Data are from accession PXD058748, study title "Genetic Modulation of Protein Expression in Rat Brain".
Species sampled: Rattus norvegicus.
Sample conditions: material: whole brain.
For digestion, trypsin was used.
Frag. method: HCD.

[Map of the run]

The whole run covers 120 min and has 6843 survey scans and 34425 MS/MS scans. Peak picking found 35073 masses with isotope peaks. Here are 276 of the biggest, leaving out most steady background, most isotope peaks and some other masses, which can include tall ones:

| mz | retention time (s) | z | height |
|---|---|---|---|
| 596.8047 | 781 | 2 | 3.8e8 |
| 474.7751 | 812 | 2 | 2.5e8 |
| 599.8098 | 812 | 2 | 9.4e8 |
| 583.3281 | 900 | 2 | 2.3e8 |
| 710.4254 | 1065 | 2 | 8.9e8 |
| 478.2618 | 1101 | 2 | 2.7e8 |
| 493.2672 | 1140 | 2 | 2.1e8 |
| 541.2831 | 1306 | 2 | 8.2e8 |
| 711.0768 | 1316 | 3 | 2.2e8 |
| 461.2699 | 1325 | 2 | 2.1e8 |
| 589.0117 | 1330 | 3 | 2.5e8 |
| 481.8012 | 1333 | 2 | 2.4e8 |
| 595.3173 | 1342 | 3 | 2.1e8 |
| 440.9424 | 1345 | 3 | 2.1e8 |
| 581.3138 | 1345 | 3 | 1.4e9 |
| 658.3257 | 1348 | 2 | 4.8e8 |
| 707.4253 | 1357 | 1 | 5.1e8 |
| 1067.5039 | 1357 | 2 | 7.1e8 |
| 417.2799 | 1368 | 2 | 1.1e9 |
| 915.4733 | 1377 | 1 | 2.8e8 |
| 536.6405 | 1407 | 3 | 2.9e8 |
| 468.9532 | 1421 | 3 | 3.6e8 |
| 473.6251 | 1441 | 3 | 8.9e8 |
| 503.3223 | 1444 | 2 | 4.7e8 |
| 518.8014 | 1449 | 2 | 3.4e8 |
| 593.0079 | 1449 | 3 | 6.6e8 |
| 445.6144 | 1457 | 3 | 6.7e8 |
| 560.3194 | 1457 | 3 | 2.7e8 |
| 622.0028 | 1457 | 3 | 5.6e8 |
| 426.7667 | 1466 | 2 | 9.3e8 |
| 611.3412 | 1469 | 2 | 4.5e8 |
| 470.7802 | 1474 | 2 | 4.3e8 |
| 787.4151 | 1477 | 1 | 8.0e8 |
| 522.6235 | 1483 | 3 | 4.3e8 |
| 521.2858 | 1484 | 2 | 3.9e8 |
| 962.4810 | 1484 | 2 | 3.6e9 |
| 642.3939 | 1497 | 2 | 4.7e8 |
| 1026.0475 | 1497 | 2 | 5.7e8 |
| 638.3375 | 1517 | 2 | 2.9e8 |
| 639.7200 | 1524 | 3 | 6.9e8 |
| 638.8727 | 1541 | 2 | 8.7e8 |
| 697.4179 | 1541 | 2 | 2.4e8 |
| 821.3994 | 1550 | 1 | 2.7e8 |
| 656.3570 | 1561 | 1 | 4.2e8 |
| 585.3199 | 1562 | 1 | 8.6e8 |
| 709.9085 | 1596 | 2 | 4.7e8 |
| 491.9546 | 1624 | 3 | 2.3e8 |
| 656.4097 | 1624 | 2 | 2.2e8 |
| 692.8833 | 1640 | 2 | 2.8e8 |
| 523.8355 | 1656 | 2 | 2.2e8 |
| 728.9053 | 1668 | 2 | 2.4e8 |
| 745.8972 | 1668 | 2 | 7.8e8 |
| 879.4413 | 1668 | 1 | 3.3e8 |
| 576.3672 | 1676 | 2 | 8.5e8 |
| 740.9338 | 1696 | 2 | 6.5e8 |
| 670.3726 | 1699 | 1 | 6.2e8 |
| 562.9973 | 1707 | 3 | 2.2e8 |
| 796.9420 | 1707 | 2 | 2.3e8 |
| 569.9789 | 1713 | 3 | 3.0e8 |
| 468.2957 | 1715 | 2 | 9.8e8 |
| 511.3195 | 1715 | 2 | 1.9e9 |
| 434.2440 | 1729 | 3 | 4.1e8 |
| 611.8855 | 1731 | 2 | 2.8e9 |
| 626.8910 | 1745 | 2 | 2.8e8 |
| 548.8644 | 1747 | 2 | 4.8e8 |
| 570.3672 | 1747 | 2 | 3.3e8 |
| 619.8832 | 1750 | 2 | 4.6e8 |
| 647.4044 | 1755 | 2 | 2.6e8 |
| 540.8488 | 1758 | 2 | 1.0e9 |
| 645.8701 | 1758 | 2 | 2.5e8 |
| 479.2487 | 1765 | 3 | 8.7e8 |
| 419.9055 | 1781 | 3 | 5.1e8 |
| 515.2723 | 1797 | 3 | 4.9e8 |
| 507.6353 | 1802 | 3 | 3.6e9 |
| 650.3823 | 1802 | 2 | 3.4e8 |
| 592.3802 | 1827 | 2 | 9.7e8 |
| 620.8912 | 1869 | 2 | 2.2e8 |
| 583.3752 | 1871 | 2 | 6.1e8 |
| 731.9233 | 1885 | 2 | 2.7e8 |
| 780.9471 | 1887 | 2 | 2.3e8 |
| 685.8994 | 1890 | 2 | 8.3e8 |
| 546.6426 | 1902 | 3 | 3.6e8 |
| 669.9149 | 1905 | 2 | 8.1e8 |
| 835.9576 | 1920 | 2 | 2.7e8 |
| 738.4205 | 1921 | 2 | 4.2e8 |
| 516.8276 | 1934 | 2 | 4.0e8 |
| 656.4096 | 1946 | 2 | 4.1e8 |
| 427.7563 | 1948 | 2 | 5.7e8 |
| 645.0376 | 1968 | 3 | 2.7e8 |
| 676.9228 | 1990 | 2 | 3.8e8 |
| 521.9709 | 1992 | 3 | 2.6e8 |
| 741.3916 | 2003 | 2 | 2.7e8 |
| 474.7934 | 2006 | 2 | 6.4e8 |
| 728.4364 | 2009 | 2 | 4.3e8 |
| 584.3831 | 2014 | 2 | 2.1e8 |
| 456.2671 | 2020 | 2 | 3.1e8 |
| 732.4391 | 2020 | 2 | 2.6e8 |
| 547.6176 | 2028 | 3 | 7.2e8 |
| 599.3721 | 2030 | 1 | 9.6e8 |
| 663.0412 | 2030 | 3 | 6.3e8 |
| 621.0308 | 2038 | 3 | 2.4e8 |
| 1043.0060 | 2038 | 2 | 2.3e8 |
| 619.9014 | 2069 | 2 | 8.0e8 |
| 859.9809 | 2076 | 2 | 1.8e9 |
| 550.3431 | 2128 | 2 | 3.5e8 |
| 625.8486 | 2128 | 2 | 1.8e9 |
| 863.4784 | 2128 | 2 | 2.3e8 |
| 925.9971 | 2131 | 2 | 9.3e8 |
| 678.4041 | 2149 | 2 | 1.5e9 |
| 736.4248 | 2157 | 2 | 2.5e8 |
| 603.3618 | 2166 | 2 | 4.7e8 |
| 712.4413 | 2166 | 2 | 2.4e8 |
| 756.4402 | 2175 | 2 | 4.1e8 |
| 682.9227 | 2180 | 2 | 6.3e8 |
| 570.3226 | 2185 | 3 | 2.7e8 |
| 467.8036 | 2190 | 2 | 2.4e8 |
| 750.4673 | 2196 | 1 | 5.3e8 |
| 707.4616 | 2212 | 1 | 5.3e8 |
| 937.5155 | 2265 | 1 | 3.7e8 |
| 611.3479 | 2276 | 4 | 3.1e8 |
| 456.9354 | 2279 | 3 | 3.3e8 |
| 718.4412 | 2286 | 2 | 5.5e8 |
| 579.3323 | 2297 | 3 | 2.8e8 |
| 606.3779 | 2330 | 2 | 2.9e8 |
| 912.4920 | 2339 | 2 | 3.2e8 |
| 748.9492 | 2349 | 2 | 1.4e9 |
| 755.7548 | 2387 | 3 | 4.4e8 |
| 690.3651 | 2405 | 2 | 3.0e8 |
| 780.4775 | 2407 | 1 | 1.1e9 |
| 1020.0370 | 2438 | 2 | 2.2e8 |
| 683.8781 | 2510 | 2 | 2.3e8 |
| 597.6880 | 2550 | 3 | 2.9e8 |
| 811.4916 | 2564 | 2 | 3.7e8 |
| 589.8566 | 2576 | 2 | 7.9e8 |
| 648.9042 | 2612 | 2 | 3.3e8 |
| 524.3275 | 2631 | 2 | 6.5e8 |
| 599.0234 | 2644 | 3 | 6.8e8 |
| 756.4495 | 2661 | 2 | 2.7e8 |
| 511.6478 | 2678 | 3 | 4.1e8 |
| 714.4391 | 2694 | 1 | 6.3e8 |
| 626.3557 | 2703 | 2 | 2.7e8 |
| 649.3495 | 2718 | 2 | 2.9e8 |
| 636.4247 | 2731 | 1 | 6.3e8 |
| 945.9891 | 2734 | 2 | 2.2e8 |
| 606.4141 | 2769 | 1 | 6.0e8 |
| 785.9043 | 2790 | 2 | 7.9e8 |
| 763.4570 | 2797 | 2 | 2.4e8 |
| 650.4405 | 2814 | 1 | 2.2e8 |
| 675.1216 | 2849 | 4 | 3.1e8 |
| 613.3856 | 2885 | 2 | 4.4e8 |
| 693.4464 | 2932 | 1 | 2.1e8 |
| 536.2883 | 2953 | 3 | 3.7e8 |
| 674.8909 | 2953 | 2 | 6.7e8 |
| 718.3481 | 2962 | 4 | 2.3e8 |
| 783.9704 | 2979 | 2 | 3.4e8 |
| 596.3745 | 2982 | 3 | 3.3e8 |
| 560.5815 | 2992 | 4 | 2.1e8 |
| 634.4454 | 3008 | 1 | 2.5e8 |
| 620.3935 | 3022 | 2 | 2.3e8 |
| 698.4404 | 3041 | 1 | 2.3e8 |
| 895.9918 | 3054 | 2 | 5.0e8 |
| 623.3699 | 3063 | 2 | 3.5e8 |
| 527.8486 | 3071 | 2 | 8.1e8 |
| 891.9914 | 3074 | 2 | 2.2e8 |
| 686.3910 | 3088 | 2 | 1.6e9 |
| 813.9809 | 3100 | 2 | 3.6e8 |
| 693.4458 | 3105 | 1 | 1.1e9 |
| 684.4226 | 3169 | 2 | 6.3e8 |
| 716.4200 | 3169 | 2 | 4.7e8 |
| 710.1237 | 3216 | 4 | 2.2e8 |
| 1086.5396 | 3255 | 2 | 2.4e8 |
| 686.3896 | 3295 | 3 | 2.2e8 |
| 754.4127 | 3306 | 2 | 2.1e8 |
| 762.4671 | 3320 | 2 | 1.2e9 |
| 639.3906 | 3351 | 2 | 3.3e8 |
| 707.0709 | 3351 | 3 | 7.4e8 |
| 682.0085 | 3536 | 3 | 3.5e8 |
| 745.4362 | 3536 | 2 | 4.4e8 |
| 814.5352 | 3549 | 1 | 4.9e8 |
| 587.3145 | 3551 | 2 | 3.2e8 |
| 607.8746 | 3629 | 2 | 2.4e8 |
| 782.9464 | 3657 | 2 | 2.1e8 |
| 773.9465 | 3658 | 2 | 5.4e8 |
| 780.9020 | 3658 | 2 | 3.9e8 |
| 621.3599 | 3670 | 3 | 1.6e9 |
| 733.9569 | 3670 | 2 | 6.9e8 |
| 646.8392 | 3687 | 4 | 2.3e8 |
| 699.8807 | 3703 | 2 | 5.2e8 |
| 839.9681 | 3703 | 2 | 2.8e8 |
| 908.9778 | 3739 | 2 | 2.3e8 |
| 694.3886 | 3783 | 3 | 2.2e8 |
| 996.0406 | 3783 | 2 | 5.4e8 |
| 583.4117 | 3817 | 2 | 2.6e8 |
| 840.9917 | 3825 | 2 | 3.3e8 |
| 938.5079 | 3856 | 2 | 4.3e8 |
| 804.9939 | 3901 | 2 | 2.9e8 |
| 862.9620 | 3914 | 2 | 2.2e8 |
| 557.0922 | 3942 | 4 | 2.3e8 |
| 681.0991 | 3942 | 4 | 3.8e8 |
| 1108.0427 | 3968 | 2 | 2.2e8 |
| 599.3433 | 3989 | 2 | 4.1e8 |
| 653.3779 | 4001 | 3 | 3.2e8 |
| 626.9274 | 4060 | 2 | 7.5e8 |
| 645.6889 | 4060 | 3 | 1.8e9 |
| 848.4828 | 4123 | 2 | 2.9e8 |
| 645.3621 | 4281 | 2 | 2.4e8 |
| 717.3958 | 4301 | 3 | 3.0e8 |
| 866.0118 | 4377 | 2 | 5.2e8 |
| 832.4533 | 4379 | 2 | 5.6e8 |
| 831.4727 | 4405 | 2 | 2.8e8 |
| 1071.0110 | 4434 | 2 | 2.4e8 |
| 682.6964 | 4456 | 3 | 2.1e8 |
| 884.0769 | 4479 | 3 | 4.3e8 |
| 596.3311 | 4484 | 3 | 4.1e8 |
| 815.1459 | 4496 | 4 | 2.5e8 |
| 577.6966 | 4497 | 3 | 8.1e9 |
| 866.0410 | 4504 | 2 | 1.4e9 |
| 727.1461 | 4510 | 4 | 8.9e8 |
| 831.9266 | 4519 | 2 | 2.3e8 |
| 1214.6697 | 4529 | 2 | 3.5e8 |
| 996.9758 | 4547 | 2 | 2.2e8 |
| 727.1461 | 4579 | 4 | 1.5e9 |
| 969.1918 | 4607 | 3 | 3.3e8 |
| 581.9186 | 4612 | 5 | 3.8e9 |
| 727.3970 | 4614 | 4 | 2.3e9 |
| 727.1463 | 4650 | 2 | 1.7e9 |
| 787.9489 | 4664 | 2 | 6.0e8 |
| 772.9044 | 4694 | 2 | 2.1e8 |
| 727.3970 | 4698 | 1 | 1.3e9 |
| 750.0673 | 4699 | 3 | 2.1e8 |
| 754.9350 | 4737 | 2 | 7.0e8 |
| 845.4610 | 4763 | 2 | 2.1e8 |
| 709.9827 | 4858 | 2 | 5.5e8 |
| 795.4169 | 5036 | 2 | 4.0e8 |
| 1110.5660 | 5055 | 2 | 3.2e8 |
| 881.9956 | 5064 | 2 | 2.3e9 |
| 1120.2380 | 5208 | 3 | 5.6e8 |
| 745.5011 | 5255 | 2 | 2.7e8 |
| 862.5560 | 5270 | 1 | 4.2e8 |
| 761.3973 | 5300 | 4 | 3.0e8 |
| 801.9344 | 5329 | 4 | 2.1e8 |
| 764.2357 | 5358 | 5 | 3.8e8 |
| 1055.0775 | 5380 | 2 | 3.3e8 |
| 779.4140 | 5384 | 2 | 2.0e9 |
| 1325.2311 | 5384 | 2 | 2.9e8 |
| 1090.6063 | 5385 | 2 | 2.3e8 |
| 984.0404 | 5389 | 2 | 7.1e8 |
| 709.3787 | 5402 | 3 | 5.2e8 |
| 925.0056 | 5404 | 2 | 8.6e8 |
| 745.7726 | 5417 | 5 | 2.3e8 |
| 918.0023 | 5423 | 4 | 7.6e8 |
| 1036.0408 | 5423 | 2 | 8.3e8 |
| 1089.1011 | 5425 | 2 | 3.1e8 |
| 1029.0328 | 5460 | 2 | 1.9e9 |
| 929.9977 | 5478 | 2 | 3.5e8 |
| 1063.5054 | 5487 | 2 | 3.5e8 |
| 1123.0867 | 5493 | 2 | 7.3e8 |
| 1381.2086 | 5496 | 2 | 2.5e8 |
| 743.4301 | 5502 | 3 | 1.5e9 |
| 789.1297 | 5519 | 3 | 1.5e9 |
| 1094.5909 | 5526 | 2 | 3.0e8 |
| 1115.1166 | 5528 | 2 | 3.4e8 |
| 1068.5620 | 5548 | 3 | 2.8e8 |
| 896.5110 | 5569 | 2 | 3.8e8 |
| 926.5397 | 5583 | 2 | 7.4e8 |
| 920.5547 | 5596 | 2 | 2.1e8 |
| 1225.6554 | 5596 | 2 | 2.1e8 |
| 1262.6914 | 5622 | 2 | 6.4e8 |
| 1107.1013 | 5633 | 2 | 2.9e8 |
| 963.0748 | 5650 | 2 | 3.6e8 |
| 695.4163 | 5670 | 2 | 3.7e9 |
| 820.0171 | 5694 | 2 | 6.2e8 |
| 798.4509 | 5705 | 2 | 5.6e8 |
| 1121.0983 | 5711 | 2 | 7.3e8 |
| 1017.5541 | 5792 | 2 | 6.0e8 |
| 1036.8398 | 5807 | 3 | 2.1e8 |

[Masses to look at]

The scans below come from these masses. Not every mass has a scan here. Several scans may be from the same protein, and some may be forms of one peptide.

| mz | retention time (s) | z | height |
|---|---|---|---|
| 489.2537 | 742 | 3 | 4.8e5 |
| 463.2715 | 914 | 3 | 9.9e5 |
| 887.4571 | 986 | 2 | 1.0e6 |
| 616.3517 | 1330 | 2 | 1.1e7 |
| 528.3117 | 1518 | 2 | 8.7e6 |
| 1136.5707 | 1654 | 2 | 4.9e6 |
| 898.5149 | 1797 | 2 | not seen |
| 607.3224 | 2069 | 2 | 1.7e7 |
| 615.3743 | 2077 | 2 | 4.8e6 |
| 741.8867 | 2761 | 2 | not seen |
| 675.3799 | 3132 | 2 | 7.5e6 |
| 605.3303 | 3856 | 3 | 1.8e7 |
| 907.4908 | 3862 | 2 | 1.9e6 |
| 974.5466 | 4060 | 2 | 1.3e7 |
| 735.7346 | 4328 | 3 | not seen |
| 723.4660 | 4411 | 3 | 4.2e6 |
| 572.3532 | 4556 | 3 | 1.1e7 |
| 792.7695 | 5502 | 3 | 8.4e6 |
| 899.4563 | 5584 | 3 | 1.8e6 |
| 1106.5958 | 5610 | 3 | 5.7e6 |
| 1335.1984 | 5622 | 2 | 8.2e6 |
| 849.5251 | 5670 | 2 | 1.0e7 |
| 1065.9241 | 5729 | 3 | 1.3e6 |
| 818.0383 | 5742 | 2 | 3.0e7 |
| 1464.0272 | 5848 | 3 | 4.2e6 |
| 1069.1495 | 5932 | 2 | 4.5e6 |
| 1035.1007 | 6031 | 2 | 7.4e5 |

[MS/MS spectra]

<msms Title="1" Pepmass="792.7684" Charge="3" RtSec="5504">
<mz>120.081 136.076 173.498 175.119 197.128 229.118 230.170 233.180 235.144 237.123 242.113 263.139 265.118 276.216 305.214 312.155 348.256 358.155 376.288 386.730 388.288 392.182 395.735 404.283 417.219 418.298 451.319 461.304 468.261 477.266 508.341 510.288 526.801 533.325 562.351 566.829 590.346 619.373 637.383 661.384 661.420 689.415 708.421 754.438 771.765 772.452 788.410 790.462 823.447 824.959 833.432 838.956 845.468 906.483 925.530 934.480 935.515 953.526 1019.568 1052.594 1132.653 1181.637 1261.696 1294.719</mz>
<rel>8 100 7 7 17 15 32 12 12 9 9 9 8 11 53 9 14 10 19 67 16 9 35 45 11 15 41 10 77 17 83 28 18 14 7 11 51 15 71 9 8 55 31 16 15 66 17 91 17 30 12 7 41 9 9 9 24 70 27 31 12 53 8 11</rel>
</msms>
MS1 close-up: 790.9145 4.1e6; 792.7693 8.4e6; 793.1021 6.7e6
Explained peaks: 451.32 [y1 +K[TMTpro]]; 953.53 [y6]; 477.27 [y6++]; 418.30 [b1 +[TMTpro]-I]; 533.33 [b2 +D]; 1052.59 [b6]; 526.80 [b6++]; 1181.64 [b7 +E]; 1294.72 [b8 +I]; 906.48 [b13++]; 935.52 [y6-H2O]; 468.26 [y6-H2O++]; 120.08 [imm F]; 136.08 [imm Y]
Sequence: [TMTpro]-IDSYLREIEGSFPNK[TMTpro] (0.90)

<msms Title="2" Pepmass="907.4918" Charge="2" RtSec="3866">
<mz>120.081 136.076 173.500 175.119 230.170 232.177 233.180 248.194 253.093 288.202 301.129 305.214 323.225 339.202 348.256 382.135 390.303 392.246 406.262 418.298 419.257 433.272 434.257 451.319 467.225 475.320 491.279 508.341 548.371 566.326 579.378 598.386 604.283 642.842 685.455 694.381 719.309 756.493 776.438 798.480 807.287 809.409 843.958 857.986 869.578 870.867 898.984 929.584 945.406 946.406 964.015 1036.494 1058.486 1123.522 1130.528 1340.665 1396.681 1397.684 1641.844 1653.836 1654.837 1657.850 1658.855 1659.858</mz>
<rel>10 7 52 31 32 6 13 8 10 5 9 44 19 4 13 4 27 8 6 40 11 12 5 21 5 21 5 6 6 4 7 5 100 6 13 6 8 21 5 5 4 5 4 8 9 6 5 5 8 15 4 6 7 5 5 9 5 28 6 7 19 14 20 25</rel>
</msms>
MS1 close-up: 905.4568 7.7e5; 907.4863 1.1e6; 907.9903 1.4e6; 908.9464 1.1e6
Explained peaks: 175.12 [y1 +R]; 467.23 [y3 +YE]; 604.28 [y4 +H]; 719.31 [y5 +D]; 945.41 [y7 +PE]; 1058.49 [y8 +L]; 1396.68 [y12]; 418.30 [b1 +[TMTpro]-L]; 475.32 [b2 +G]; 685.46 [b4 +PL]; 756.49 [b5 +A]; 869.58 [b6 +L]; 390.30 [a1]; 898.98 [precursor-NH3++]; 339.20 [internal-GPLA]; 382.14 [internal-EDH]; 136.08 [imm Y]; 305.21 [tag ion]
Sequence: [TMTpro]-LGPLALPEDHYER (0.99)

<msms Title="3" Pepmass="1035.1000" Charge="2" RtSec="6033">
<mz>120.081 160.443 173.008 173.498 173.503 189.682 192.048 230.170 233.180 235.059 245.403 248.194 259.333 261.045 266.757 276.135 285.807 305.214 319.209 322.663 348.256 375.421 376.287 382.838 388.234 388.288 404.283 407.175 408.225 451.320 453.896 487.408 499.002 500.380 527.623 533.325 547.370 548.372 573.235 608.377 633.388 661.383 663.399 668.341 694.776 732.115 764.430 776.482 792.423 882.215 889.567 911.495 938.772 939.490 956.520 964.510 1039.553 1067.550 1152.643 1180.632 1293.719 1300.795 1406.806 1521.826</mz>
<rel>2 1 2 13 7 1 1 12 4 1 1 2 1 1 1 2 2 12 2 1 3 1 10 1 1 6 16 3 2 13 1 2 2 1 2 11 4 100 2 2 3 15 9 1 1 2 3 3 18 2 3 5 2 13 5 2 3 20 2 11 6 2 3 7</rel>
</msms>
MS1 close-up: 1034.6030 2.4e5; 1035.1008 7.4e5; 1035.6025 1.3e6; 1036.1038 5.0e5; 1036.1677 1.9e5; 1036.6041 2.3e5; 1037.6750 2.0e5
Explained peaks: 451.32 [y1 +K[TMTpro]]; 548.37 [y2 +P]; 663.40 [y3 +D]; 776.48 [y4 +L]; 889.57 [y5 +L]; 404.28 [b1 +[TMTpro]-V]; 533.33 [b2 +E]; 661.38 [b3 +Q]; 792.42 [b4 +M]; 939.49 [b5 +F]; 1067.55 [b6 +Q]; 1180.63 [b7 +I]; 1293.72 [b8 +L]; 1406.81 [b9 +L]; 1521.83 [b10 +D]; 376.29 [a1]; 633.39 [a3]; 764.43 [a4]; 911.50 [a5]; 1039.55 [a6]; 1152.64 [a7]; 276.14 [internal-FQ]; 407.18 [internal-QMF]; 120.08 [imm F]; 305.21 [tag ion]
Sequence: [TMTpro]-VEQMFQILLDPK[TMTpro] (0.99)

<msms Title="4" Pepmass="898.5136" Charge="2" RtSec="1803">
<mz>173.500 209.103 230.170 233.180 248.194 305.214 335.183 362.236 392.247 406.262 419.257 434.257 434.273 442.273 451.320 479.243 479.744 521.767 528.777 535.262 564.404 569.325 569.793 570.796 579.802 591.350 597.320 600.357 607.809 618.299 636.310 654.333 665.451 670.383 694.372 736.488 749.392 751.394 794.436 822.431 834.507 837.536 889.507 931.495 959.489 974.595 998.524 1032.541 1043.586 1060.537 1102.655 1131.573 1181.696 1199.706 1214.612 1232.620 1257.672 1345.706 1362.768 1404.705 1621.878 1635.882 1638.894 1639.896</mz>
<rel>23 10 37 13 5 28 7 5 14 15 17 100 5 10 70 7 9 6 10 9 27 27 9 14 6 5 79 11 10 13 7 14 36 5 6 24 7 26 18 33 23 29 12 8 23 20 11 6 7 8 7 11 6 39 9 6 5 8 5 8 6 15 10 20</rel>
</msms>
Explained peaks: 451.32 [y1 +K[TMTpro]]; 564.40 [y2 +I]; 665.45 [y3 +T]; 736.49 [y4 +A]; 837.54 [y5 +T]; 974.60 [y6 +H]; 1102.66 [y8 +GA]; 1199.71 [y9 +P]; 600.36 [y9++]; 1362.77 [y10 +Y]; 434.26 [b1 +[TMTpro]-E]; 597.32 [b2 +Y]; 694.37 [b3 +P]; 751.39 [b4 +G]; 822.43 [b5 +A]; 959.49 [b6 +H]; 1060.54 [b7 +T]; 1131.57 [b8 +A]; 1232.62 [b9 +T]; 1345.71 [b10 +I]; 1181.70 [y9-H2O]; 591.35 [y9-H2O++]; 521.77 [b7-H2O++]; 1214.61 [b9-H2O]; 607.81 [b9-H2O++]; 406.26 [a1]; 569.33 [a2]; 794.44 [a5]; 931.50 [a6]; 1032.54 [a7]; 889.51 [precursor-H2O++]; 209.10 [internal-AH]; 535.26 [internal-PGAHTA]; 305.21 [tag ion]
Sequence: [TMTpro]-EYPGAHTATIK[TMTpro] (0.99)

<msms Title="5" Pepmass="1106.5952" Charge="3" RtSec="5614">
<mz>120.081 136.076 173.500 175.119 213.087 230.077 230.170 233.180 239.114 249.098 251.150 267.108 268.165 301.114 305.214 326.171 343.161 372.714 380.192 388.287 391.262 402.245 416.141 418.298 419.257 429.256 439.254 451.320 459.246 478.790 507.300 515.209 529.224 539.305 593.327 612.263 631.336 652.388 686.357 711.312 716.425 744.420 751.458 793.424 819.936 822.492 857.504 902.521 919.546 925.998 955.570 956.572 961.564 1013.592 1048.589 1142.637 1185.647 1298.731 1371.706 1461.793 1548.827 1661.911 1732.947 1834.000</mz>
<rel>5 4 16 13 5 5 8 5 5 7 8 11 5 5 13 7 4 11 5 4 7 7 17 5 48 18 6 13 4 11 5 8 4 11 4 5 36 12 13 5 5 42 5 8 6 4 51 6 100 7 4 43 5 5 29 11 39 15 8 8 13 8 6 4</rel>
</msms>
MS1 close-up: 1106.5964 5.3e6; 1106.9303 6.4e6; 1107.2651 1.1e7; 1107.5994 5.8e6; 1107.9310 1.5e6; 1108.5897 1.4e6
Explained peaks: 175.12 [y1 +R]; 402.25 [y3 +NL]; 539.31 [y4 +H]; 652.39 [y5 +L]; 751.46 [y6 +V]; 822.49 [y7 +A]; 919.55 [y8 +P]; 1048.59 [y9 +E]; 1185.65 [y10 +H]; 593.33 [y10++]; 1298.73 [y11 +L]; 1461.79 [y12 +Y]; 1548.83 [y13 +S]; 1661.91 [y14 +L]; 1732.95 [y15 +A]; 1834.00 [y16 +T]; 419.26 [b1 +[TMTpro]-N]; 631.34 [b3 +PD]; 744.42 [b4 +I]; 857.50 [b5 +L]; 956.57 [b6 +V]; 1013.59 [b7 +G]; 1142.64 [b8 +E]; 1371.71 [b10 +ND]; 902.52 [y8-NH3]; 391.26 [a1]; 716.43 [a4]; 213.09 [internal-PD]; 230.08 [internal-ND]; 239.11 [internal-HE-CO]; 249.10 [internal-HE-H2O]; 251.15 [internal-LH]; 267.11 [internal-HE]; 268.17 [internal-PAV]; 301.11 [internal-GEN]; 326.17 [internal-PDI]; 343.16 [internal-NDL]; 380.19 [internal-LHE]; 416.14 [internal-GEND]; 439.25 [internal-PDIL]; 136.08 [imm Y]; 305.21 [tag ion]
Sequence: [TMTpro]-NPDILVGENDLTALSYLHEPAVLHNLR (0.99)

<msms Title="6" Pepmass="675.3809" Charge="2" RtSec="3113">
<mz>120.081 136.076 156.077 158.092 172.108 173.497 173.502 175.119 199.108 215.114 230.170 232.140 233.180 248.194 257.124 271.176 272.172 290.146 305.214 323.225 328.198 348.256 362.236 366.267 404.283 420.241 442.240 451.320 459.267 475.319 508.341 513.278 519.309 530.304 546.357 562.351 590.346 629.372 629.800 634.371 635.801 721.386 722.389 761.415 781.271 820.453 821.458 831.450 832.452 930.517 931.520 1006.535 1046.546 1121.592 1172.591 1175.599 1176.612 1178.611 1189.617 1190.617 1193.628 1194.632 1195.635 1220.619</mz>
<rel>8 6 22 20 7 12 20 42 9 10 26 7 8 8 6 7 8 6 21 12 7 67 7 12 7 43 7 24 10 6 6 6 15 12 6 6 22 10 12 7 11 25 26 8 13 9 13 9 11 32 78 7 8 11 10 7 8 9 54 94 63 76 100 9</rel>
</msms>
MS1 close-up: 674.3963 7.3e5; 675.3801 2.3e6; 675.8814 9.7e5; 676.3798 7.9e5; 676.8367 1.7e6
Explained peaks: 175.12 [y1 +R]; 232.14 [y2 +G]; 459.27 [y5 +GGL]; 530.30 [y6 +A]; 629.37 [y7 +V]; 831.45 [y9 +AM]; 930.52 [y10 +V]; 420.24 [b1 +[TMTpro]-D]; 519.31 [b2 +V]; 590.35 [b3 +A]; 721.39 [b4 +M]; 820.45 [b5 +V]; 158.09 [y1-NH3]; 215.11 [y2-NH3]; 328.20 [y3-NH3]; 442.24 [y5-NH3]; 513.28 [y6-NH3]; 562.35 [a3]; 305.21 [tag ion]
Sequence: [TMTpro]-DVAMVAGGLGR (0.99)

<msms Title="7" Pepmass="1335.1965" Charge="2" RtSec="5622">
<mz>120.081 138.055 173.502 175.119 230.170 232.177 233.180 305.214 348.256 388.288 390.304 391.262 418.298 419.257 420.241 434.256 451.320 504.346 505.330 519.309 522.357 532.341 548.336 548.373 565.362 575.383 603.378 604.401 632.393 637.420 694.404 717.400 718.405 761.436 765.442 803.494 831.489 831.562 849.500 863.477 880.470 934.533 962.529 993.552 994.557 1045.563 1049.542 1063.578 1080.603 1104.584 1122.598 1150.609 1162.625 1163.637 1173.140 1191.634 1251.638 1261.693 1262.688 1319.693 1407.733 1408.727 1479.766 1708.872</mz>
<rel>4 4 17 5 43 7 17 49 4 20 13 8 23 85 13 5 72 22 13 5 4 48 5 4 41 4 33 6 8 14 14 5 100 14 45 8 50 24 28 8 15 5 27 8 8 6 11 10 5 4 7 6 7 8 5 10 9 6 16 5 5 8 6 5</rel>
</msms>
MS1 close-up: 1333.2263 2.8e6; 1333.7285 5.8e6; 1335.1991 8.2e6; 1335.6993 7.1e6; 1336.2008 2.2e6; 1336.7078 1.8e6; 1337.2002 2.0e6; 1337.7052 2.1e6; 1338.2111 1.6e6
Explained peaks: 451.32 [y1 +K[TMTpro]]; 565.36 [y2 +N]; 694.40 [y3 +E]; 765.44 [y4 +A]; 880.47 [y5 +D]; 993.55 [y6 +L]; 1122.60 [y7 +E]; 1251.64 [y8 +E]; 1407.73 [y10 +GV]; 419.26 [b1 +[TMTpro]-N]; 532.34 [b2 +I]; 603.38 [b3 +A]; 718.41 [b4 +D]; 831.49 [b5 +L]; 962.53 [b6 +M]; 1063.58 [b7 +T]; 1191.63 [b8 +Q]; 1319.69 [b10 +AG]; 548.34 [y2-NH3]; 1104.58 [y7-H2O]; 1045.56 [b7-H2O]; 391.26 [a1]; 504.35 [a2]; 575.38 [a3]; 803.49 [a5]; 934.53 [a6]; 1163.64 [a8]; 305.21 [tag ion]; 994.56 [y6 isotope]; 1408.73 [y10 isotope]
Sequence: [TMTpro]-NIADLMTQAGVEELDAENK[TMTpro] (0.99)

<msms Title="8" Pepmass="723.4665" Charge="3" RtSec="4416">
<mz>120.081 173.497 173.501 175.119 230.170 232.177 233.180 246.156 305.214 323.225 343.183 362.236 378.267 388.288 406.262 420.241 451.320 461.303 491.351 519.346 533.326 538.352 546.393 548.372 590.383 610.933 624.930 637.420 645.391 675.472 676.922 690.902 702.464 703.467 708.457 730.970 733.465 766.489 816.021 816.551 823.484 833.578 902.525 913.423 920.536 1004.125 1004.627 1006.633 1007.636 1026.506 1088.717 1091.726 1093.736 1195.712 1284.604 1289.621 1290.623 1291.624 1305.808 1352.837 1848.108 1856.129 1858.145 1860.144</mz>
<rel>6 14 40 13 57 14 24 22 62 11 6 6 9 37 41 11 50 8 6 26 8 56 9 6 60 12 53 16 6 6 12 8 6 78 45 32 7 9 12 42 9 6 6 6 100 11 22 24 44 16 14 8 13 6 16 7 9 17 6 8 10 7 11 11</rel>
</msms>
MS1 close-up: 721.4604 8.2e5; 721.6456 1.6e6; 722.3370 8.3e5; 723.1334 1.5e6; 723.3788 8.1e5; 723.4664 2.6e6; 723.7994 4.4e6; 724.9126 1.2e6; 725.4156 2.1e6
Explained peaks: 451.32 [y1 +K[TMTpro]]; 538.35 [y2 +S]; 637.42 [y3 +V]; 708.46 [y4 +A]; 823.48 [y5 +D]; 920.54 [y6 +P]; 1352.84 [y7 +K[TMTpro]]; 676.92 [y7++]; 733.47 [y8++ +I]; 406.26 [b1 +[TMTpro]-T]; 519.35 [b2 +L]; 590.38 [b3 +A]; 703.47 [b4 +L]; 816.55 [b5 +I]; 624.93 [b6++ +K[TMTpro]]; 730.97 [b8++ +PD]; 766.49 [b9++ +A]; 816.02 [b10++ +V]; 902.53 [y6-H2O]; 378.27 [a1]; 491.35 [a2]; 675.47 [a4]; 546.39 [internal-IK[TMTpro]]; 645.39 [internal-K[TMTpro]PD]; 305.21 [tag ion]
Sequence: [TMTpro]-TLALIK[TMTpro]PDAVSK[TMTpro] (0.99)

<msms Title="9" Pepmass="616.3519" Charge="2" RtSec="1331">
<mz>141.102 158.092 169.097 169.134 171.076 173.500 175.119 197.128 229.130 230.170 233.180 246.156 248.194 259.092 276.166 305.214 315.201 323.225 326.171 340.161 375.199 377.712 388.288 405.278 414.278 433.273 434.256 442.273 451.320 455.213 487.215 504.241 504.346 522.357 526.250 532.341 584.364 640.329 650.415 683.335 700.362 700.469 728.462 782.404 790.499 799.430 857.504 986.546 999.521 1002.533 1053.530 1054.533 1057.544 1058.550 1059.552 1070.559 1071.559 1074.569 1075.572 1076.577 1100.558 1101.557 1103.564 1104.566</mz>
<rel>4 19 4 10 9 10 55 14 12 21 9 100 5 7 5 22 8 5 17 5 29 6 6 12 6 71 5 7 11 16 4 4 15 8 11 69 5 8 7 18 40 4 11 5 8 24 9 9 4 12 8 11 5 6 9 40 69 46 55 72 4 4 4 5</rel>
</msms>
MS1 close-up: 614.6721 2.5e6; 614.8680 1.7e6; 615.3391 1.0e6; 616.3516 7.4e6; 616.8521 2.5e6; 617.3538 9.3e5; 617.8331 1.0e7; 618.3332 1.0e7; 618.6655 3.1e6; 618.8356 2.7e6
Explained peaks: 175.12 [y1 +R]; 246.16 [y2 +A]; 375.20 [y3 +E]; 504.24 [y4 +E]; 700.36 [y6 +PV]; 799.43 [y7 +V]; 433.27 [b1 +[TMTpro]-Q]; 532.34 [b2 +V]; 728.46 [b4 +PV]; 857.50 [b5 +E]; 986.55 [b6 +E]; 158.09 [y1-NH3]; 229.13 [y2-NH3]; 487.22 [y4-NH3]; 683.34 [y6-NH3]; 782.40 [y7-NH3]; 405.28 [a1]; 504.35 [a2]; 700.47 [a4]; 169.13 [internal-VP-CO]; 197.13 [internal-VP]; 259.09 [internal-EE]; 326.17 [internal-PVE]; 455.21 [internal-PVEE]; 526.25 [internal-PVEEA]; 305.21 [tag ion]
Sequence: [TMTpro]-QVPVEEAR (0.99)

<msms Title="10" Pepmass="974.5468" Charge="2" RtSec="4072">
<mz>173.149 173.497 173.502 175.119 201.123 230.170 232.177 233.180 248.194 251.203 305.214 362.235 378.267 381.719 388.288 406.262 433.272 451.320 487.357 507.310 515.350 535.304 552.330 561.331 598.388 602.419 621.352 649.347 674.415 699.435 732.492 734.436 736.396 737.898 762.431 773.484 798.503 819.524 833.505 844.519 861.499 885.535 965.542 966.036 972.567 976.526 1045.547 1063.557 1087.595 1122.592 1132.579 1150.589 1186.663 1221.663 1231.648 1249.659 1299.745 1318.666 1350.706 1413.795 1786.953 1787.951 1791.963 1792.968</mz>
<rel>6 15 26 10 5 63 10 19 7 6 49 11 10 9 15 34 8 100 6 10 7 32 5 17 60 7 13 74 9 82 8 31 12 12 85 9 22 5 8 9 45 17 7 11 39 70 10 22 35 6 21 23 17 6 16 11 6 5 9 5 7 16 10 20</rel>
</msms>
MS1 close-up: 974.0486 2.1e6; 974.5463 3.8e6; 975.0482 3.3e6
Explained peaks: 451.32 [y1 +K[TMTpro]]; 598.39 [y2 +F]; 699.44 [y3 +T]; 798.50 [y4 +V]; 885.54 [y5 +S]; 972.57 [y6 +S]; 1087.60 [y7 +D]; 1186.66 [y8 +V]; 1299.75 [y9 +L]; 1413.80 [y10 +N]; 406.26 [b1 +[TMTpro]-T]; 535.30 [b2 +E]; 649.35 [b3 +N]; 762.43 [b4 +L]; 861.50 [b5 +V]; 976.53 [b6 +D]; 1063.56 [b7 +S]; 1150.59 [b8 +S]; 1249.66 [b9 +V]; 1350.71 [b10 +T]; 1045.55 [b7-H2O]; 1132.58 [b8-H2O]; 1231.65 [b9-H2O]; 378.27 [a1]; 507.31 [a2]; 621.35 [a3]; 734.44 [a4]; 833.51 [a5]; 1122.59 [a8]; 1221.66 [a9]; 965.54 [precursor-H2O++]; 966.04 [precursor-NH3++]; 201.12 [internal-VT]; 305.21 [tag ion]
Sequence: [TMTpro]-TENLVDSSVTFK[TMTpro] (0.99)

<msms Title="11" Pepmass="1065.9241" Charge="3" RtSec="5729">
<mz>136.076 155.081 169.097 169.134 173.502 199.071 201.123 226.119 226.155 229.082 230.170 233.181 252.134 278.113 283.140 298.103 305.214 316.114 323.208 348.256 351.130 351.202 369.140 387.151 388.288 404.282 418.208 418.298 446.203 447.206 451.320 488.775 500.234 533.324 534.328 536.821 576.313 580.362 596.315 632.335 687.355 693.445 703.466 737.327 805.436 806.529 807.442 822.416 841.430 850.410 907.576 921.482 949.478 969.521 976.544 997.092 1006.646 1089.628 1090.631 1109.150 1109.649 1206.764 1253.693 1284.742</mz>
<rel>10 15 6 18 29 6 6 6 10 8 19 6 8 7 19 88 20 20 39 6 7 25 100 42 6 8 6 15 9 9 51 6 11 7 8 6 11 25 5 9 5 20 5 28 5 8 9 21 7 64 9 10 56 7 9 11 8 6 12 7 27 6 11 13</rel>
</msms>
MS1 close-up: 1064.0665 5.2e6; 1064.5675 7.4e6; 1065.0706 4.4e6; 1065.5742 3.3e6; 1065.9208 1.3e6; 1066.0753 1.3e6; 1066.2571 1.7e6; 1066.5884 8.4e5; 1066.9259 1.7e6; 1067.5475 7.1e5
Explained peaks: 451.32 [y1 +K[TMTpro]]; 580.36 [y2 +E]; 693.45 [y3 +L]; 806.53 [y4 +L]; 907.58 [y5 +T]; 1006.65 [y6 +V]; 1206.76 [y8 +TV]; 1109.15 [y20++]; 229.08 [b2 +[Acetyl]-GE]; 316.11 [b3 +S]; 387.15 [b4 +A]; 500.23 [b5 +L]; 298.10 [b3-H2O]; 369.14 [b4-H2O]; 226.12 [internal-PGA]; 252.13 [internal-PGP]; 283.14 [internal-PAGG]; 351.20 [internal-PGPV]; 305.21 [tag ion]
Sequence: [Acetyl]-GESALEPGPVPGAPAGGPVHAVTVVTLLEK[TMTpro] (0.90)

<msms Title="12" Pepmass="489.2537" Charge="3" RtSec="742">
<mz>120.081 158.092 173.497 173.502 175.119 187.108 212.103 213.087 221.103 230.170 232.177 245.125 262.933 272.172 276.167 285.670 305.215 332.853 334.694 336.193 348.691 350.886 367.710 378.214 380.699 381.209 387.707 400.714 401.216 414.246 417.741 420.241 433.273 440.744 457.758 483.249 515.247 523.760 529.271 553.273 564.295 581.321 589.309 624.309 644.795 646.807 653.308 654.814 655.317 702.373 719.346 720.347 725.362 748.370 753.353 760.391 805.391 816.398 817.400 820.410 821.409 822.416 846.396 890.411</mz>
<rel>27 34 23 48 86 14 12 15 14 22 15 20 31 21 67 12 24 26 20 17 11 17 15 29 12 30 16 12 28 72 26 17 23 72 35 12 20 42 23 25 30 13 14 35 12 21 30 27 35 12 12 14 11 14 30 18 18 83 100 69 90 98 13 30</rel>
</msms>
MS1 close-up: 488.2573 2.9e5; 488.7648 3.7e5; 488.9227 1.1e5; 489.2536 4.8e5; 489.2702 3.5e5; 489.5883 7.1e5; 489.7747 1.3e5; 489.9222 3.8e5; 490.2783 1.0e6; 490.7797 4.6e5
Explained peaks: 175.12 [y1 +R]; 553.27 [y5]; 624.31 [y6 +A]; 753.35 [y7 +E]; 890.41 [y8 +H]; 523.76 [y9++ +R]; 420.24 [b1 +[TMTpro]-D]; 529.27 [b7++]; 158.09 [y1-NH3]; 245.13 [y2-NH3]; 515.25 [y9-NH3++]; 348.69 [b3-NH3++]; 483.25 [precursor-H2O+++]; 120.08 [imm F]; 305.22 [tag ion]
Sequence: [TMTpro]-DRHEASGFSR (0.99)

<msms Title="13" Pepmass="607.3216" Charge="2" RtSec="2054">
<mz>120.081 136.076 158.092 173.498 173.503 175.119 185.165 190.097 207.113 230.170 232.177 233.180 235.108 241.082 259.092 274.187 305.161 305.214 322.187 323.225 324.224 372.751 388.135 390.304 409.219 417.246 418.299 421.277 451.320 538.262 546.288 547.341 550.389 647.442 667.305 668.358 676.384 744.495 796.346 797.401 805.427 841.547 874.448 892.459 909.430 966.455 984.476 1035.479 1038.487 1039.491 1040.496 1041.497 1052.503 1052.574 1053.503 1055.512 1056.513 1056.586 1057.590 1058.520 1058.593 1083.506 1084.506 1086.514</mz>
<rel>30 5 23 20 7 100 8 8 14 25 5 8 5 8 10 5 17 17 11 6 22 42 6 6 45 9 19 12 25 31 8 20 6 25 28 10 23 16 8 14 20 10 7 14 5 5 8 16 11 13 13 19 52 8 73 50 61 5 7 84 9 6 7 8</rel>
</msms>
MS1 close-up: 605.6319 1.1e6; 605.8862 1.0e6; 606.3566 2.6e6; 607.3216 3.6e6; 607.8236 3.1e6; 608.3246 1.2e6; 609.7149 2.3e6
Explained peaks: 175.12 [y1 +R]; 322.19 [y2 +F]; 409.22 [y3 +S]; 538.26 [y4 +E]; 667.31 [y5 +E]; 796.35 [y6 +E]; 418.30 [b1 +[TMTpro]-L]; 547.34 [b2 +E]; 676.38 [b3 +E]; 805.43 [b4 +E]; 892.46 [b5 +S]; 158.09 [y1-NH3]; 305.16 [y2-NH3]; 874.45 [b5-H2O]; 390.30 [a1]; 388.14 [internal-EEE]; 120.08 [imm F]; 305.21 [tag ion]
Sequence: [TMTpro]-LEEESFR (0.99)

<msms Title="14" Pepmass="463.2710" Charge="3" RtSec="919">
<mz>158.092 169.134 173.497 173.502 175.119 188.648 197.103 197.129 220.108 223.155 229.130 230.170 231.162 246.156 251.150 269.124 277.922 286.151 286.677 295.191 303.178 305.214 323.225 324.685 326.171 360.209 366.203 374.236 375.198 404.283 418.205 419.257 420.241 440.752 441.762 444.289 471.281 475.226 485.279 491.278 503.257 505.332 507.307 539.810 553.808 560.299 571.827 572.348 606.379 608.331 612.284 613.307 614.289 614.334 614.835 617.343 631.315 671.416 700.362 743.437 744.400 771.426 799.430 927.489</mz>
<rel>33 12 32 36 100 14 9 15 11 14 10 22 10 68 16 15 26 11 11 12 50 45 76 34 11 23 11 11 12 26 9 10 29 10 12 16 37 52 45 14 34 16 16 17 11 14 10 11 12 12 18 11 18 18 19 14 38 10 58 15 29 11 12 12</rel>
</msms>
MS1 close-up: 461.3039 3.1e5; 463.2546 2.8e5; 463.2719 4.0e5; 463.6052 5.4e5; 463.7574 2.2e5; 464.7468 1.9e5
Against scan 9, this peptide measures about 156.10 Da heavier. Recurring here: scan 9's y1, y2, y3, y6 and y7.
Explained peaks: 175.12 [y1 +R]; 246.16 [y2 +A]; 375.20 [y3 +E]; 700.36 [y6 +PVE]; 799.43 [y7 +V]; 927.49 [y8 +Q]; 231.16 [b1++ +[TMTpro]-R]; 295.19 [b2++ +Q]; 507.31 [b6++]; 571.83 [b7++ +E]; 158.09 [y1-NH3]; 229.13 [y2-NH3]; 572.35 [b2-NH3]; 286.68 [b2-NH3++]; 671.42 [b3-NH3]; 326.17 [internal-PVE]; 305.21 [tag ion]
Sequence: [TMTpro]-RQVPVEEAR (0.99)

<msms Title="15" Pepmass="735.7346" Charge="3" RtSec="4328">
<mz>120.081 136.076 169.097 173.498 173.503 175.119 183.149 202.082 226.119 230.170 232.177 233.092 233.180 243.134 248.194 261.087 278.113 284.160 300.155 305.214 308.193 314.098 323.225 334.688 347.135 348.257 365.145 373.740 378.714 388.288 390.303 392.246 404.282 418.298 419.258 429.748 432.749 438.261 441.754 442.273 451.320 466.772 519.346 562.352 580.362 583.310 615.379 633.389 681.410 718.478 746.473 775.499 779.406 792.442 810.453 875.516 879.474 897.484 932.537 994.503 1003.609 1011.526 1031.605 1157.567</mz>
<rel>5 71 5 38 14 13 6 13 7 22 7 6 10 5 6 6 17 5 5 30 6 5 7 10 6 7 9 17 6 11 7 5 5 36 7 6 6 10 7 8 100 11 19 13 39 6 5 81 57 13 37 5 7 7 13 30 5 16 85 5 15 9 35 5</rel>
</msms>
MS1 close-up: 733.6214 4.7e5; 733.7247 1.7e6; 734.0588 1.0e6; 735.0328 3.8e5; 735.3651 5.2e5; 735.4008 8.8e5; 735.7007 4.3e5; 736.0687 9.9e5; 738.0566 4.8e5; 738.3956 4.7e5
Explained peaks: 451.32 [y1 +K[TMTpro]]; 580.36 [y2 +E]; 681.41 [y3 +T]; 810.45 [y4 +E]; 897.48 [y5 +S]; 1011.53 [y6 +N]; 418.30 [b1 +[TMTpro]-L]; 519.35 [b2 +T]; 633.39 [b3 +N]; 746.47 [b4 +L]; 875.52 [b5 +E]; 932.54 [b6 +G]; 1031.61 [b7 +V]; 562.35 [y2-H2O]; 792.44 [y4-H2O]; 879.47 [y5-H2O]; 994.50 [y6-NH3]; 1157.57 [y7-NH3]; 615.38 [b3-H2O]; 390.30 [a1]; 718.48 [a4]; 1003.61 [a7]; 202.08 [internal-NS]; 243.13 [internal-LE]; 278.11 [internal-YN]; 300.16 [internal-LEG]; 347.14 [internal-YNS-H2O]; 365.15 [internal-YNS]; 136.08 [imm Y]; 305.21 [tag ion]
Sequence: [TMTpro]-LTNLEGVYNSETEK[TMTpro] (0.99)

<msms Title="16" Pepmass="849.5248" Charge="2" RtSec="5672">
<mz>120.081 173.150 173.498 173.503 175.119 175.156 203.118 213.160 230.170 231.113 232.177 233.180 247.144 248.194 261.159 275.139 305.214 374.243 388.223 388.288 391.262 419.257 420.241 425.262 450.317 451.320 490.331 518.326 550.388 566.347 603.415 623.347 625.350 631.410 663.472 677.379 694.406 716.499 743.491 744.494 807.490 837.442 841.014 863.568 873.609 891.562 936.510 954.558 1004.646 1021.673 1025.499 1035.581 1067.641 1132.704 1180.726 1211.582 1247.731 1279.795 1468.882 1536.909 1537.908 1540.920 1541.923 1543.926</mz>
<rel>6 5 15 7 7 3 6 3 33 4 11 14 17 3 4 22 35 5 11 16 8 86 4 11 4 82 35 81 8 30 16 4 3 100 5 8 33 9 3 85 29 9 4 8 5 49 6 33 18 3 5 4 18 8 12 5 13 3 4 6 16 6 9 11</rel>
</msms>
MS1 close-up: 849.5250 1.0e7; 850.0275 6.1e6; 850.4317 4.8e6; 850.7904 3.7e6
Explained peaks: 451.32 [y1 +K[TMTpro]]; 566.35 [y2 +D]; 694.41 [y3 +Q]; 807.49 [y4 +L]; 954.56 [y5 +F]; 1067.64 [y6 +L]; 1180.73 [y7 +L]; 1279.80 [y8 +V]; 419.26 [b1 +[TMTpro]-N]; 518.33 [b2 +V]; 631.41 [b3 +L]; 744.49 [b4 +L]; 891.56 [b5 +F]; 1004.65 [b6 +L]; 1132.70 [b7 +Q]; 1247.73 [b8 +D]; 677.38 [y3-NH3]; 391.26 [a1]; 490.33 [a2]; 603.42 [a3]; 716.50 [a4]; 863.57 [a5]; 841.01 [precursor-NH3++]; 213.16 [internal-VL]; 261.16 [internal-LF]; 374.24 [internal-LLF]; 120.08 [imm F]; 305.21 [tag ion]
Sequence: [TMTpro]-NVLLFLQDK[TMTpro] (0.99)

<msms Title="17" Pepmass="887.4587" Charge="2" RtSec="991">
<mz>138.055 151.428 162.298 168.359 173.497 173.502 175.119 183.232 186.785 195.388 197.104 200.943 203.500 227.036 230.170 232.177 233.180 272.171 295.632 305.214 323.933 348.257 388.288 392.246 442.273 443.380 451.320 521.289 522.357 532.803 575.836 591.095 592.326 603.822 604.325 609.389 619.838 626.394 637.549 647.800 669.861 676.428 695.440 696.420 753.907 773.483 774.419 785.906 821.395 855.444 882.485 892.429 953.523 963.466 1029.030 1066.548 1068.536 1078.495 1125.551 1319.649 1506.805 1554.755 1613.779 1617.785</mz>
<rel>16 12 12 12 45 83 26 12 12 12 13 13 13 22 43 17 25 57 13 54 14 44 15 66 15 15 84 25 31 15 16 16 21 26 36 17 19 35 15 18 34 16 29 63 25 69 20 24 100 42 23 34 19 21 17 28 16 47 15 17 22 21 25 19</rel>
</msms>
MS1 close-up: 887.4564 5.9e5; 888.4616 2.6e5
Explained peaks: 451.32 [y1 +K[TMTpro]]; 522.36 [y2 +A]; 609.39 [y3 +S]; 696.42 [y4 +S]; 882.49 [y6 +AD]; 953.52 [y7 +A]; 392.25 [b1 +[TMTpro]-S]; 521.29 [b2 +E]; 592.33 [b3 +A]; 821.40 [b5 +ND]; 892.43 [b6 +A]; 963.47 [b7 +A]; 1078.50 [b8 +D]; 305.21 [tag ion]
Sequence: [TMTpro]-SEANDAADSSAK[TMTpro] (0.99)

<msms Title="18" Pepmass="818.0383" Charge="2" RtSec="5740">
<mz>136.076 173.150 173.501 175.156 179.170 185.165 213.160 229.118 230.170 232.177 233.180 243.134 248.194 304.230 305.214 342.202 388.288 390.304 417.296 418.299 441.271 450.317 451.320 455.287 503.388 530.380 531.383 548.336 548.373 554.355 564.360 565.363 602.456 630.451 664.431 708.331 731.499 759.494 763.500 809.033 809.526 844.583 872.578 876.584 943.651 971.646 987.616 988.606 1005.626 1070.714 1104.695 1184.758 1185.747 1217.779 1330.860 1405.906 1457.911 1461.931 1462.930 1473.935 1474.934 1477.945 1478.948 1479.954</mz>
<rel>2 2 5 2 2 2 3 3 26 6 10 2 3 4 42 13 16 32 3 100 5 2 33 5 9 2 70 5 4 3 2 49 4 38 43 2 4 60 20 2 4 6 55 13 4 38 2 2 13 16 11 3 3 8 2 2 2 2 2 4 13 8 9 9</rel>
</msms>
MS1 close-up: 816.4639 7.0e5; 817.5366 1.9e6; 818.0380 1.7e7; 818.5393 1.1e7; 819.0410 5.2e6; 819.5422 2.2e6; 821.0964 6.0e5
Explained peaks: none
Sequence: none found

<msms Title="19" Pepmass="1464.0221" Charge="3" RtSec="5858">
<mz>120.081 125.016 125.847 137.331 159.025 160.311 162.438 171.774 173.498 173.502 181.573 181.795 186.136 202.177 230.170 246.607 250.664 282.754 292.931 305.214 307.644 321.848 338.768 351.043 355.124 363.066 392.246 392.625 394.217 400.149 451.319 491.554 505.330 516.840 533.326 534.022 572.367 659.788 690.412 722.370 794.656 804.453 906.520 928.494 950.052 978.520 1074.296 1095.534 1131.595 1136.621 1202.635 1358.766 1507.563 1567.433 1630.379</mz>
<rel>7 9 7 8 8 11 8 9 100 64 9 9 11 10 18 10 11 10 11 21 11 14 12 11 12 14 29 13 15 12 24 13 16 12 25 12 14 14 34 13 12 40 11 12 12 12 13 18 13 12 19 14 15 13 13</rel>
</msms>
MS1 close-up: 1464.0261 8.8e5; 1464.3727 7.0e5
Explained peaks: 722.37 [y6]; 1095.53 [y9 +PEF]; 392.25 [b1 +[TMTpro]-S]; 505.33 [b2 +L]; 690.41 [b4 +GQ]; 804.45 [b5 +N]; 1131.60 [b8 +PTE]; 1202.64 [b9 +A]; 120.08 [imm F]; 305.21 [tag ion]
Sequence: [TMTpro]-SLGQNPTEAELQDM[Oxidation]INEVDADGNGTIDFPEFLTMMAR (0.60)

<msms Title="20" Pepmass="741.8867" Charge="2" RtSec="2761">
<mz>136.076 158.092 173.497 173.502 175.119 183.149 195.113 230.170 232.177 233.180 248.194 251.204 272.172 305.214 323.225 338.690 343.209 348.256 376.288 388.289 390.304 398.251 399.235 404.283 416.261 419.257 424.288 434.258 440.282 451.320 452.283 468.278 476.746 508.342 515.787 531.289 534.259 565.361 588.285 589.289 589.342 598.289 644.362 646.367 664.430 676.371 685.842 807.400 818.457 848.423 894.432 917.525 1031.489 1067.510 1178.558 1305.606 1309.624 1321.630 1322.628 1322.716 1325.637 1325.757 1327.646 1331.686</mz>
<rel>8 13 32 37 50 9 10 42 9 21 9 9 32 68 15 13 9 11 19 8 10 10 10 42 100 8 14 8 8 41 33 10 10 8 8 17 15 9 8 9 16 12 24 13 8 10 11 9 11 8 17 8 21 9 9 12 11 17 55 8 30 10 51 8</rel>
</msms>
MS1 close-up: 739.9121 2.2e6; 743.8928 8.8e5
Explained peaks: 175.12 [y1 +R]; 416.26 [y3 +QL]; 531.29 [y4 +D]; 807.40 [y6 +FE]; 894.43 [y7 +S]; 1031.49 [y8 +H]; 452.28 [b1 +[TMTpro]-F]; 589.34 [b2 +H]; 676.37 [b3 +S]; 476.75 [b5++ +FE]; 1067.51 [b6 +D]; 534.26 [b6++]; 598.29 [b7++ +Q]; 158.09 [y1-NH3]; 398.25 [y3-H2O]; 399.24 [y3-NH3]; 589.29 [b7-H2O++]; 424.29 [a1]; 305.21 [tag ion]
Sequence: [TMTpro]-FHSFEDQLR (0.99)

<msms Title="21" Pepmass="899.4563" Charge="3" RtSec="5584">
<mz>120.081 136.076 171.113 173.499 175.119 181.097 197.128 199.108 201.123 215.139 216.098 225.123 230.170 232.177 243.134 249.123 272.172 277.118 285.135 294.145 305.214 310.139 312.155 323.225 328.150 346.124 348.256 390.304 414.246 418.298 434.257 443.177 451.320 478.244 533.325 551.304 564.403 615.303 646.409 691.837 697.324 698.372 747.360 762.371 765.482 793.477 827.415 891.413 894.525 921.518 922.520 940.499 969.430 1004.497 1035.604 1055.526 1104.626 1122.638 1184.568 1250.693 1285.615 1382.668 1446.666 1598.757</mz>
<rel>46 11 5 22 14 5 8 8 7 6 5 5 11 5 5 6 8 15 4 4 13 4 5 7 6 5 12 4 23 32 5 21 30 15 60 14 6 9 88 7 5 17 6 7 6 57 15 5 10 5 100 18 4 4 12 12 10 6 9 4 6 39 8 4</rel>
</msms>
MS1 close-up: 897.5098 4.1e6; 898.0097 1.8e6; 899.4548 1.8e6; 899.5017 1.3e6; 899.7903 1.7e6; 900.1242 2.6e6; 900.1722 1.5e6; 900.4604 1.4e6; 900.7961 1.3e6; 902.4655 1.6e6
Explained peaks: 175.12 [y1 +R]; 478.24 [y4 +GVM[Oxidation]]; 615.30 [y5 +H]; 762.37 [y6 +F]; 891.41 [y7 +E]; 1004.50 [y8 +L]; 1446.67 [y12]; 418.30 [b1 +[TMTpro]-L]; 533.33 [b2 +D]; 646.41 [b3 +L]; 793.48 [b4 +F]; 922.52 [b5 +E]; 1035.60 [b6 +I]; 1122.64 [b7 +S]; 1250.69 [b8 +Q]; 414.25 [y4-CH4SO]; 551.30 [y5-CH4SO]; 698.37 [y6-CH4SO]; 827.42 [y7-CH4SO]; 940.50 [y8-CH4SO]; 1055.53 [y9-CH4SO]; 1184.57 [y10-CH4SO]; 1285.62 [y11-CH4SO]; 1382.67 [y12-CH4SO]; 1104.63 [b7-H2O]; 390.30 [a1]; 765.48 [a4]; 894.53 [a5]; 171.11 [internal-PT-CO]; 181.10 [internal-PT-H2O]; 199.11 [internal-PT]; 201.12 [internal-IS]; 215.14 [internal-EI-CO]; 216.10 [internal-SQ]; 225.12 [internal-EI-H2O]; 243.13 [internal-EI]; 249.12 [internal-FE-CO]; 277.12 [internal-FE]; 285.14 [internal-FH]; 310.14 [internal-PTE-H2O]; 328.15 [internal-PTE]; 346.12 [internal-TED]; 443.18 [internal-PTED]; 120.08 [imm F]; 305.21 [tag ion]
Sequence: [TMTpro]-LDLFEISQPTEDLEFHGVM[Oxidation]R (0.99)

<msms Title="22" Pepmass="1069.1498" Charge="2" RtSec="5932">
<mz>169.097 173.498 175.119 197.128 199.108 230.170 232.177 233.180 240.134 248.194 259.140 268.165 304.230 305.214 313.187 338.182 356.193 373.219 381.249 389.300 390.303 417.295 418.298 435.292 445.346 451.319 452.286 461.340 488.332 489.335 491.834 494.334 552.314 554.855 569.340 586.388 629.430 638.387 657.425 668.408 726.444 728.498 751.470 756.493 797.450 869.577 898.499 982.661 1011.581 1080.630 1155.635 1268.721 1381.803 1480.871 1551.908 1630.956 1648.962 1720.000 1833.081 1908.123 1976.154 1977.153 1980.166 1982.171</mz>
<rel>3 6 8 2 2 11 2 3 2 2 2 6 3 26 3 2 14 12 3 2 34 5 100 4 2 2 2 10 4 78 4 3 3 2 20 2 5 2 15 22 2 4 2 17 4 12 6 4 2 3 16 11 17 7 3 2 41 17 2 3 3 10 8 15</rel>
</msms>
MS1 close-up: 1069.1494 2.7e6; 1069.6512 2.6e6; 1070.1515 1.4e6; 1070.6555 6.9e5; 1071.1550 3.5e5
Explained peaks: 175.12 [y1 +R]; 373.22 [y3 +PT]; 569.34 [y5 +PV]; 668.41 [y6 +V]; 797.45 [y7 +E]; 898.50 [y8 +T]; 1011.58 [y9 +L]; 1155.64 [y11 +SG]; 1268.72 [y12 +L]; 1381.80 [y13 +L]; 1480.87 [y14 +V]; 1551.91 [y15 +A]; 1648.96 [y16 +P]; 1720.00 [y17 +A]; 418.30 [b1 +[TMTpro]-L]; 489.34 [b2 +A]; 586.39 [b3 +P]; 657.43 [b4 +A]; 756.49 [b5 +V]; 869.58 [b6 +L]; 982.66 [b7 +L]; 259.14 [y2-NH3]; 356.19 [y3-NH3]; 552.31 [y5-NH3]; 1630.96 [y16-H2O]; 390.30 [a1]; 461.34 [a2]; 629.43 [a4]; 728.50 [a5]; 169.10 [internal-AP]; 197.13 [internal-VP]; 199.11 [internal-PT]; 240.13 [internal-APA]; 268.17 [internal-PAV]; 381.25 [internal-PAVL]; 494.33 [internal-PAVLL]; 305.21 [tag ion]
Sequence: [TMTpro]-LAPAVLLSGLTEVPVPTR (0.99)

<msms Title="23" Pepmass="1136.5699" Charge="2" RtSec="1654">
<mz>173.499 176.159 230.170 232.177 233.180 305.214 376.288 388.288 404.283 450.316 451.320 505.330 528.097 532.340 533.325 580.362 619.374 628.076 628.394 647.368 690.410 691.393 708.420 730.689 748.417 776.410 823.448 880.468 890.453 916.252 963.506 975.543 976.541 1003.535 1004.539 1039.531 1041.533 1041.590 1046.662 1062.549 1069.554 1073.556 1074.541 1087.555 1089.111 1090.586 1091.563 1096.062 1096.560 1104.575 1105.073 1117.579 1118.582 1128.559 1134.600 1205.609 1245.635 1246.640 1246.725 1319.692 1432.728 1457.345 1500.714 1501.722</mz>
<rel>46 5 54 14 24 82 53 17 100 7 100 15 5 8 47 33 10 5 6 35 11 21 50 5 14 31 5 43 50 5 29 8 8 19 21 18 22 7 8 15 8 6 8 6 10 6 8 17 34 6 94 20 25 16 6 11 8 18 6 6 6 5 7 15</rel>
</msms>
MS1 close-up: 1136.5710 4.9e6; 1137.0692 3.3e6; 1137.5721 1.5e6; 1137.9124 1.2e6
Explained peaks: 451.32 [y1 +K[TMTpro]]; 580.36 [y2 +E]; 708.42 [y3 +Q]; 823.45 [y4 +D]; 880.47 [y5 +G]; 404.28 [b1 +[TMTpro]-V]; 533.33 [b2 +E]; 647.37 [b3 +N]; 776.41 [b4 +E]; 890.45 [b5 +N]; 1003.54 [b6 +L]; 1117.58 [b7 +N]; 1245.64 [b8 +Q]; 690.41 [y3-H2O]; 691.39 [y3-NH3]; 963.51 [y6-CH4SO]; 1091.56 [y7-CH4SO]; 1205.61 [y8-CH4SO]; 1432.73 [y10-CH4SO]; 1500.71 [b11-CH4SO]; 376.29 [a1]; 505.33 [a2]; 619.37 [a3]; 748.42 [a4]; 975.54 [a6]; 1104.58 [precursor-CH4SO++]; 305.21 [tag ion]; 976.54 [a6 isotope]; 1004.54 [b6 isotope]; 1118.58 [b7 isotope]
Sequence: [TMTpro]-VENENLNQM[Oxidation]GDQEK[TMTpro] (0.99)

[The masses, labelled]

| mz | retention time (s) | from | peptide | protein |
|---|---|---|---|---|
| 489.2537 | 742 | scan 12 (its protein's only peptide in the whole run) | [TMTpro]-DRHEASGFSR | Rbm17 (rests on one peptide) |
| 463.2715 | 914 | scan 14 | [TMTpro]-RQVPVEEAR | Ralb |
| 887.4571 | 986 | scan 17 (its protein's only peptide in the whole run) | [TMTpro]-SEANDAADSSAK[TMTpro] | Casc3 (rests on one peptide) |
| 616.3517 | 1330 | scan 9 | [TMTpro]-QVPVEEAR | Ralb |
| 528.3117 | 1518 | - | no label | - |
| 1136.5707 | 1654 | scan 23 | [TMTpro]-VENENLNQM[Oxidation]GDQEK[TMTpro] | Gpr158 |
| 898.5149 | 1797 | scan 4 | [TMTpro]-EYPGAHTATIK[TMTpro] | Gria2 (or a close relative) |
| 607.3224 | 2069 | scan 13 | [TMTpro]-LEEESFR | Rasa3 |
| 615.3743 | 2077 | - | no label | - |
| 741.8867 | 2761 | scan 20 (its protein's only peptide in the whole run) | [TMTpro]-FHSFEDQLR | Ociad2 (rests on one peptide) |
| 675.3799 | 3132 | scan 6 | [TMTpro]-DVAMVAGGLGR | Atp6ap1 |
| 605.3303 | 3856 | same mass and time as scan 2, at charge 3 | [TMTpro]-LGPLALPEDHYER | Pcdh1 |
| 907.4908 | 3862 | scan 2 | [TMTpro]-LGPLALPEDHYER | Pcdh1 |
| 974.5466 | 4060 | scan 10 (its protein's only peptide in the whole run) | [TMTpro]-TENLVDSSVTFK[TMTpro] | Vamp7 (rests on one peptide) |
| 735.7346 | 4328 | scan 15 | [TMTpro]-LTNLEGVYNSETEK[TMTpro] | Myo5a |
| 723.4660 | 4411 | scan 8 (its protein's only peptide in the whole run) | [TMTpro]-TLALIK[TMTpro]PDAVSK[TMTpro] | Nme7 (rests on one peptide) |
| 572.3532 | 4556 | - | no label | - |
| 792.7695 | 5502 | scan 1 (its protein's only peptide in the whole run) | [TMTpro]-IDSYLREIEGSFPNK[TMTpro] | Dnah2 (rests on one peptide) |
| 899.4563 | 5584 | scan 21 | [TMTpro]-LDLFEISQPTEDLEFHGVM[Oxidation]R | Afdn |
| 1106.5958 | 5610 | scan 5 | [TMTpro]-NPDILVGENDLTALSYLHEPAVLHNLR | Myo5a |
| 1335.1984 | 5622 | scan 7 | [TMTpro]-NIADLMTQAGVEELDAENK[TMTpro] | Hsbp1 |
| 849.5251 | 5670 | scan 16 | [TMTpro]-NVLLFLQDK[TMTpro] | Atp6ap1 |
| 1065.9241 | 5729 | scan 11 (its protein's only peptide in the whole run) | [Acetyl]-GESALEPGPVPGAPAGGPVHAVTVVTLLEK[TMTpro] | Cavin3 (rests on one peptide) |
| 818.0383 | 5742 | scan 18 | no label | - |
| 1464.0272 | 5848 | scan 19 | [TMTpro]-SLGQNPTEAELQDM[Oxidation]INEVDADGNGTIDFPEFLTMMAR (uncertain) | Calm1, if the peptide is right |
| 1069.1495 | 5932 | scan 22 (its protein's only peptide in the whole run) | [TMTpro]-LAPAVLLSGLTEVPVPTR | Slc4a7 (rests on one peptide) |
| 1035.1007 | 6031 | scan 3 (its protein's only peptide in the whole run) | [TMTpro]-VEQMFQILLDPK[TMTpro] | Unc45a (rests on one peptide) |

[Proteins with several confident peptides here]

- Scans 5 and 15: 2 peptides of Unconventional myosin-Va (Myo5a, Q9QYF3). These scans cover residues 64-90 and 950-963 of its 1828 residues.
- Scans 6 and 16: 2 peptides of V-type proton ATPase subunit S1 (Atp6ap1, O54715). These scans cover residues 82-90 and 226-236 of its 463 residues.
- Scans 9 and 14: 2 peptides of Ras-related protein Ral-B (Ralb, P36860). These scans cover residues 136-144 of its 206 residues.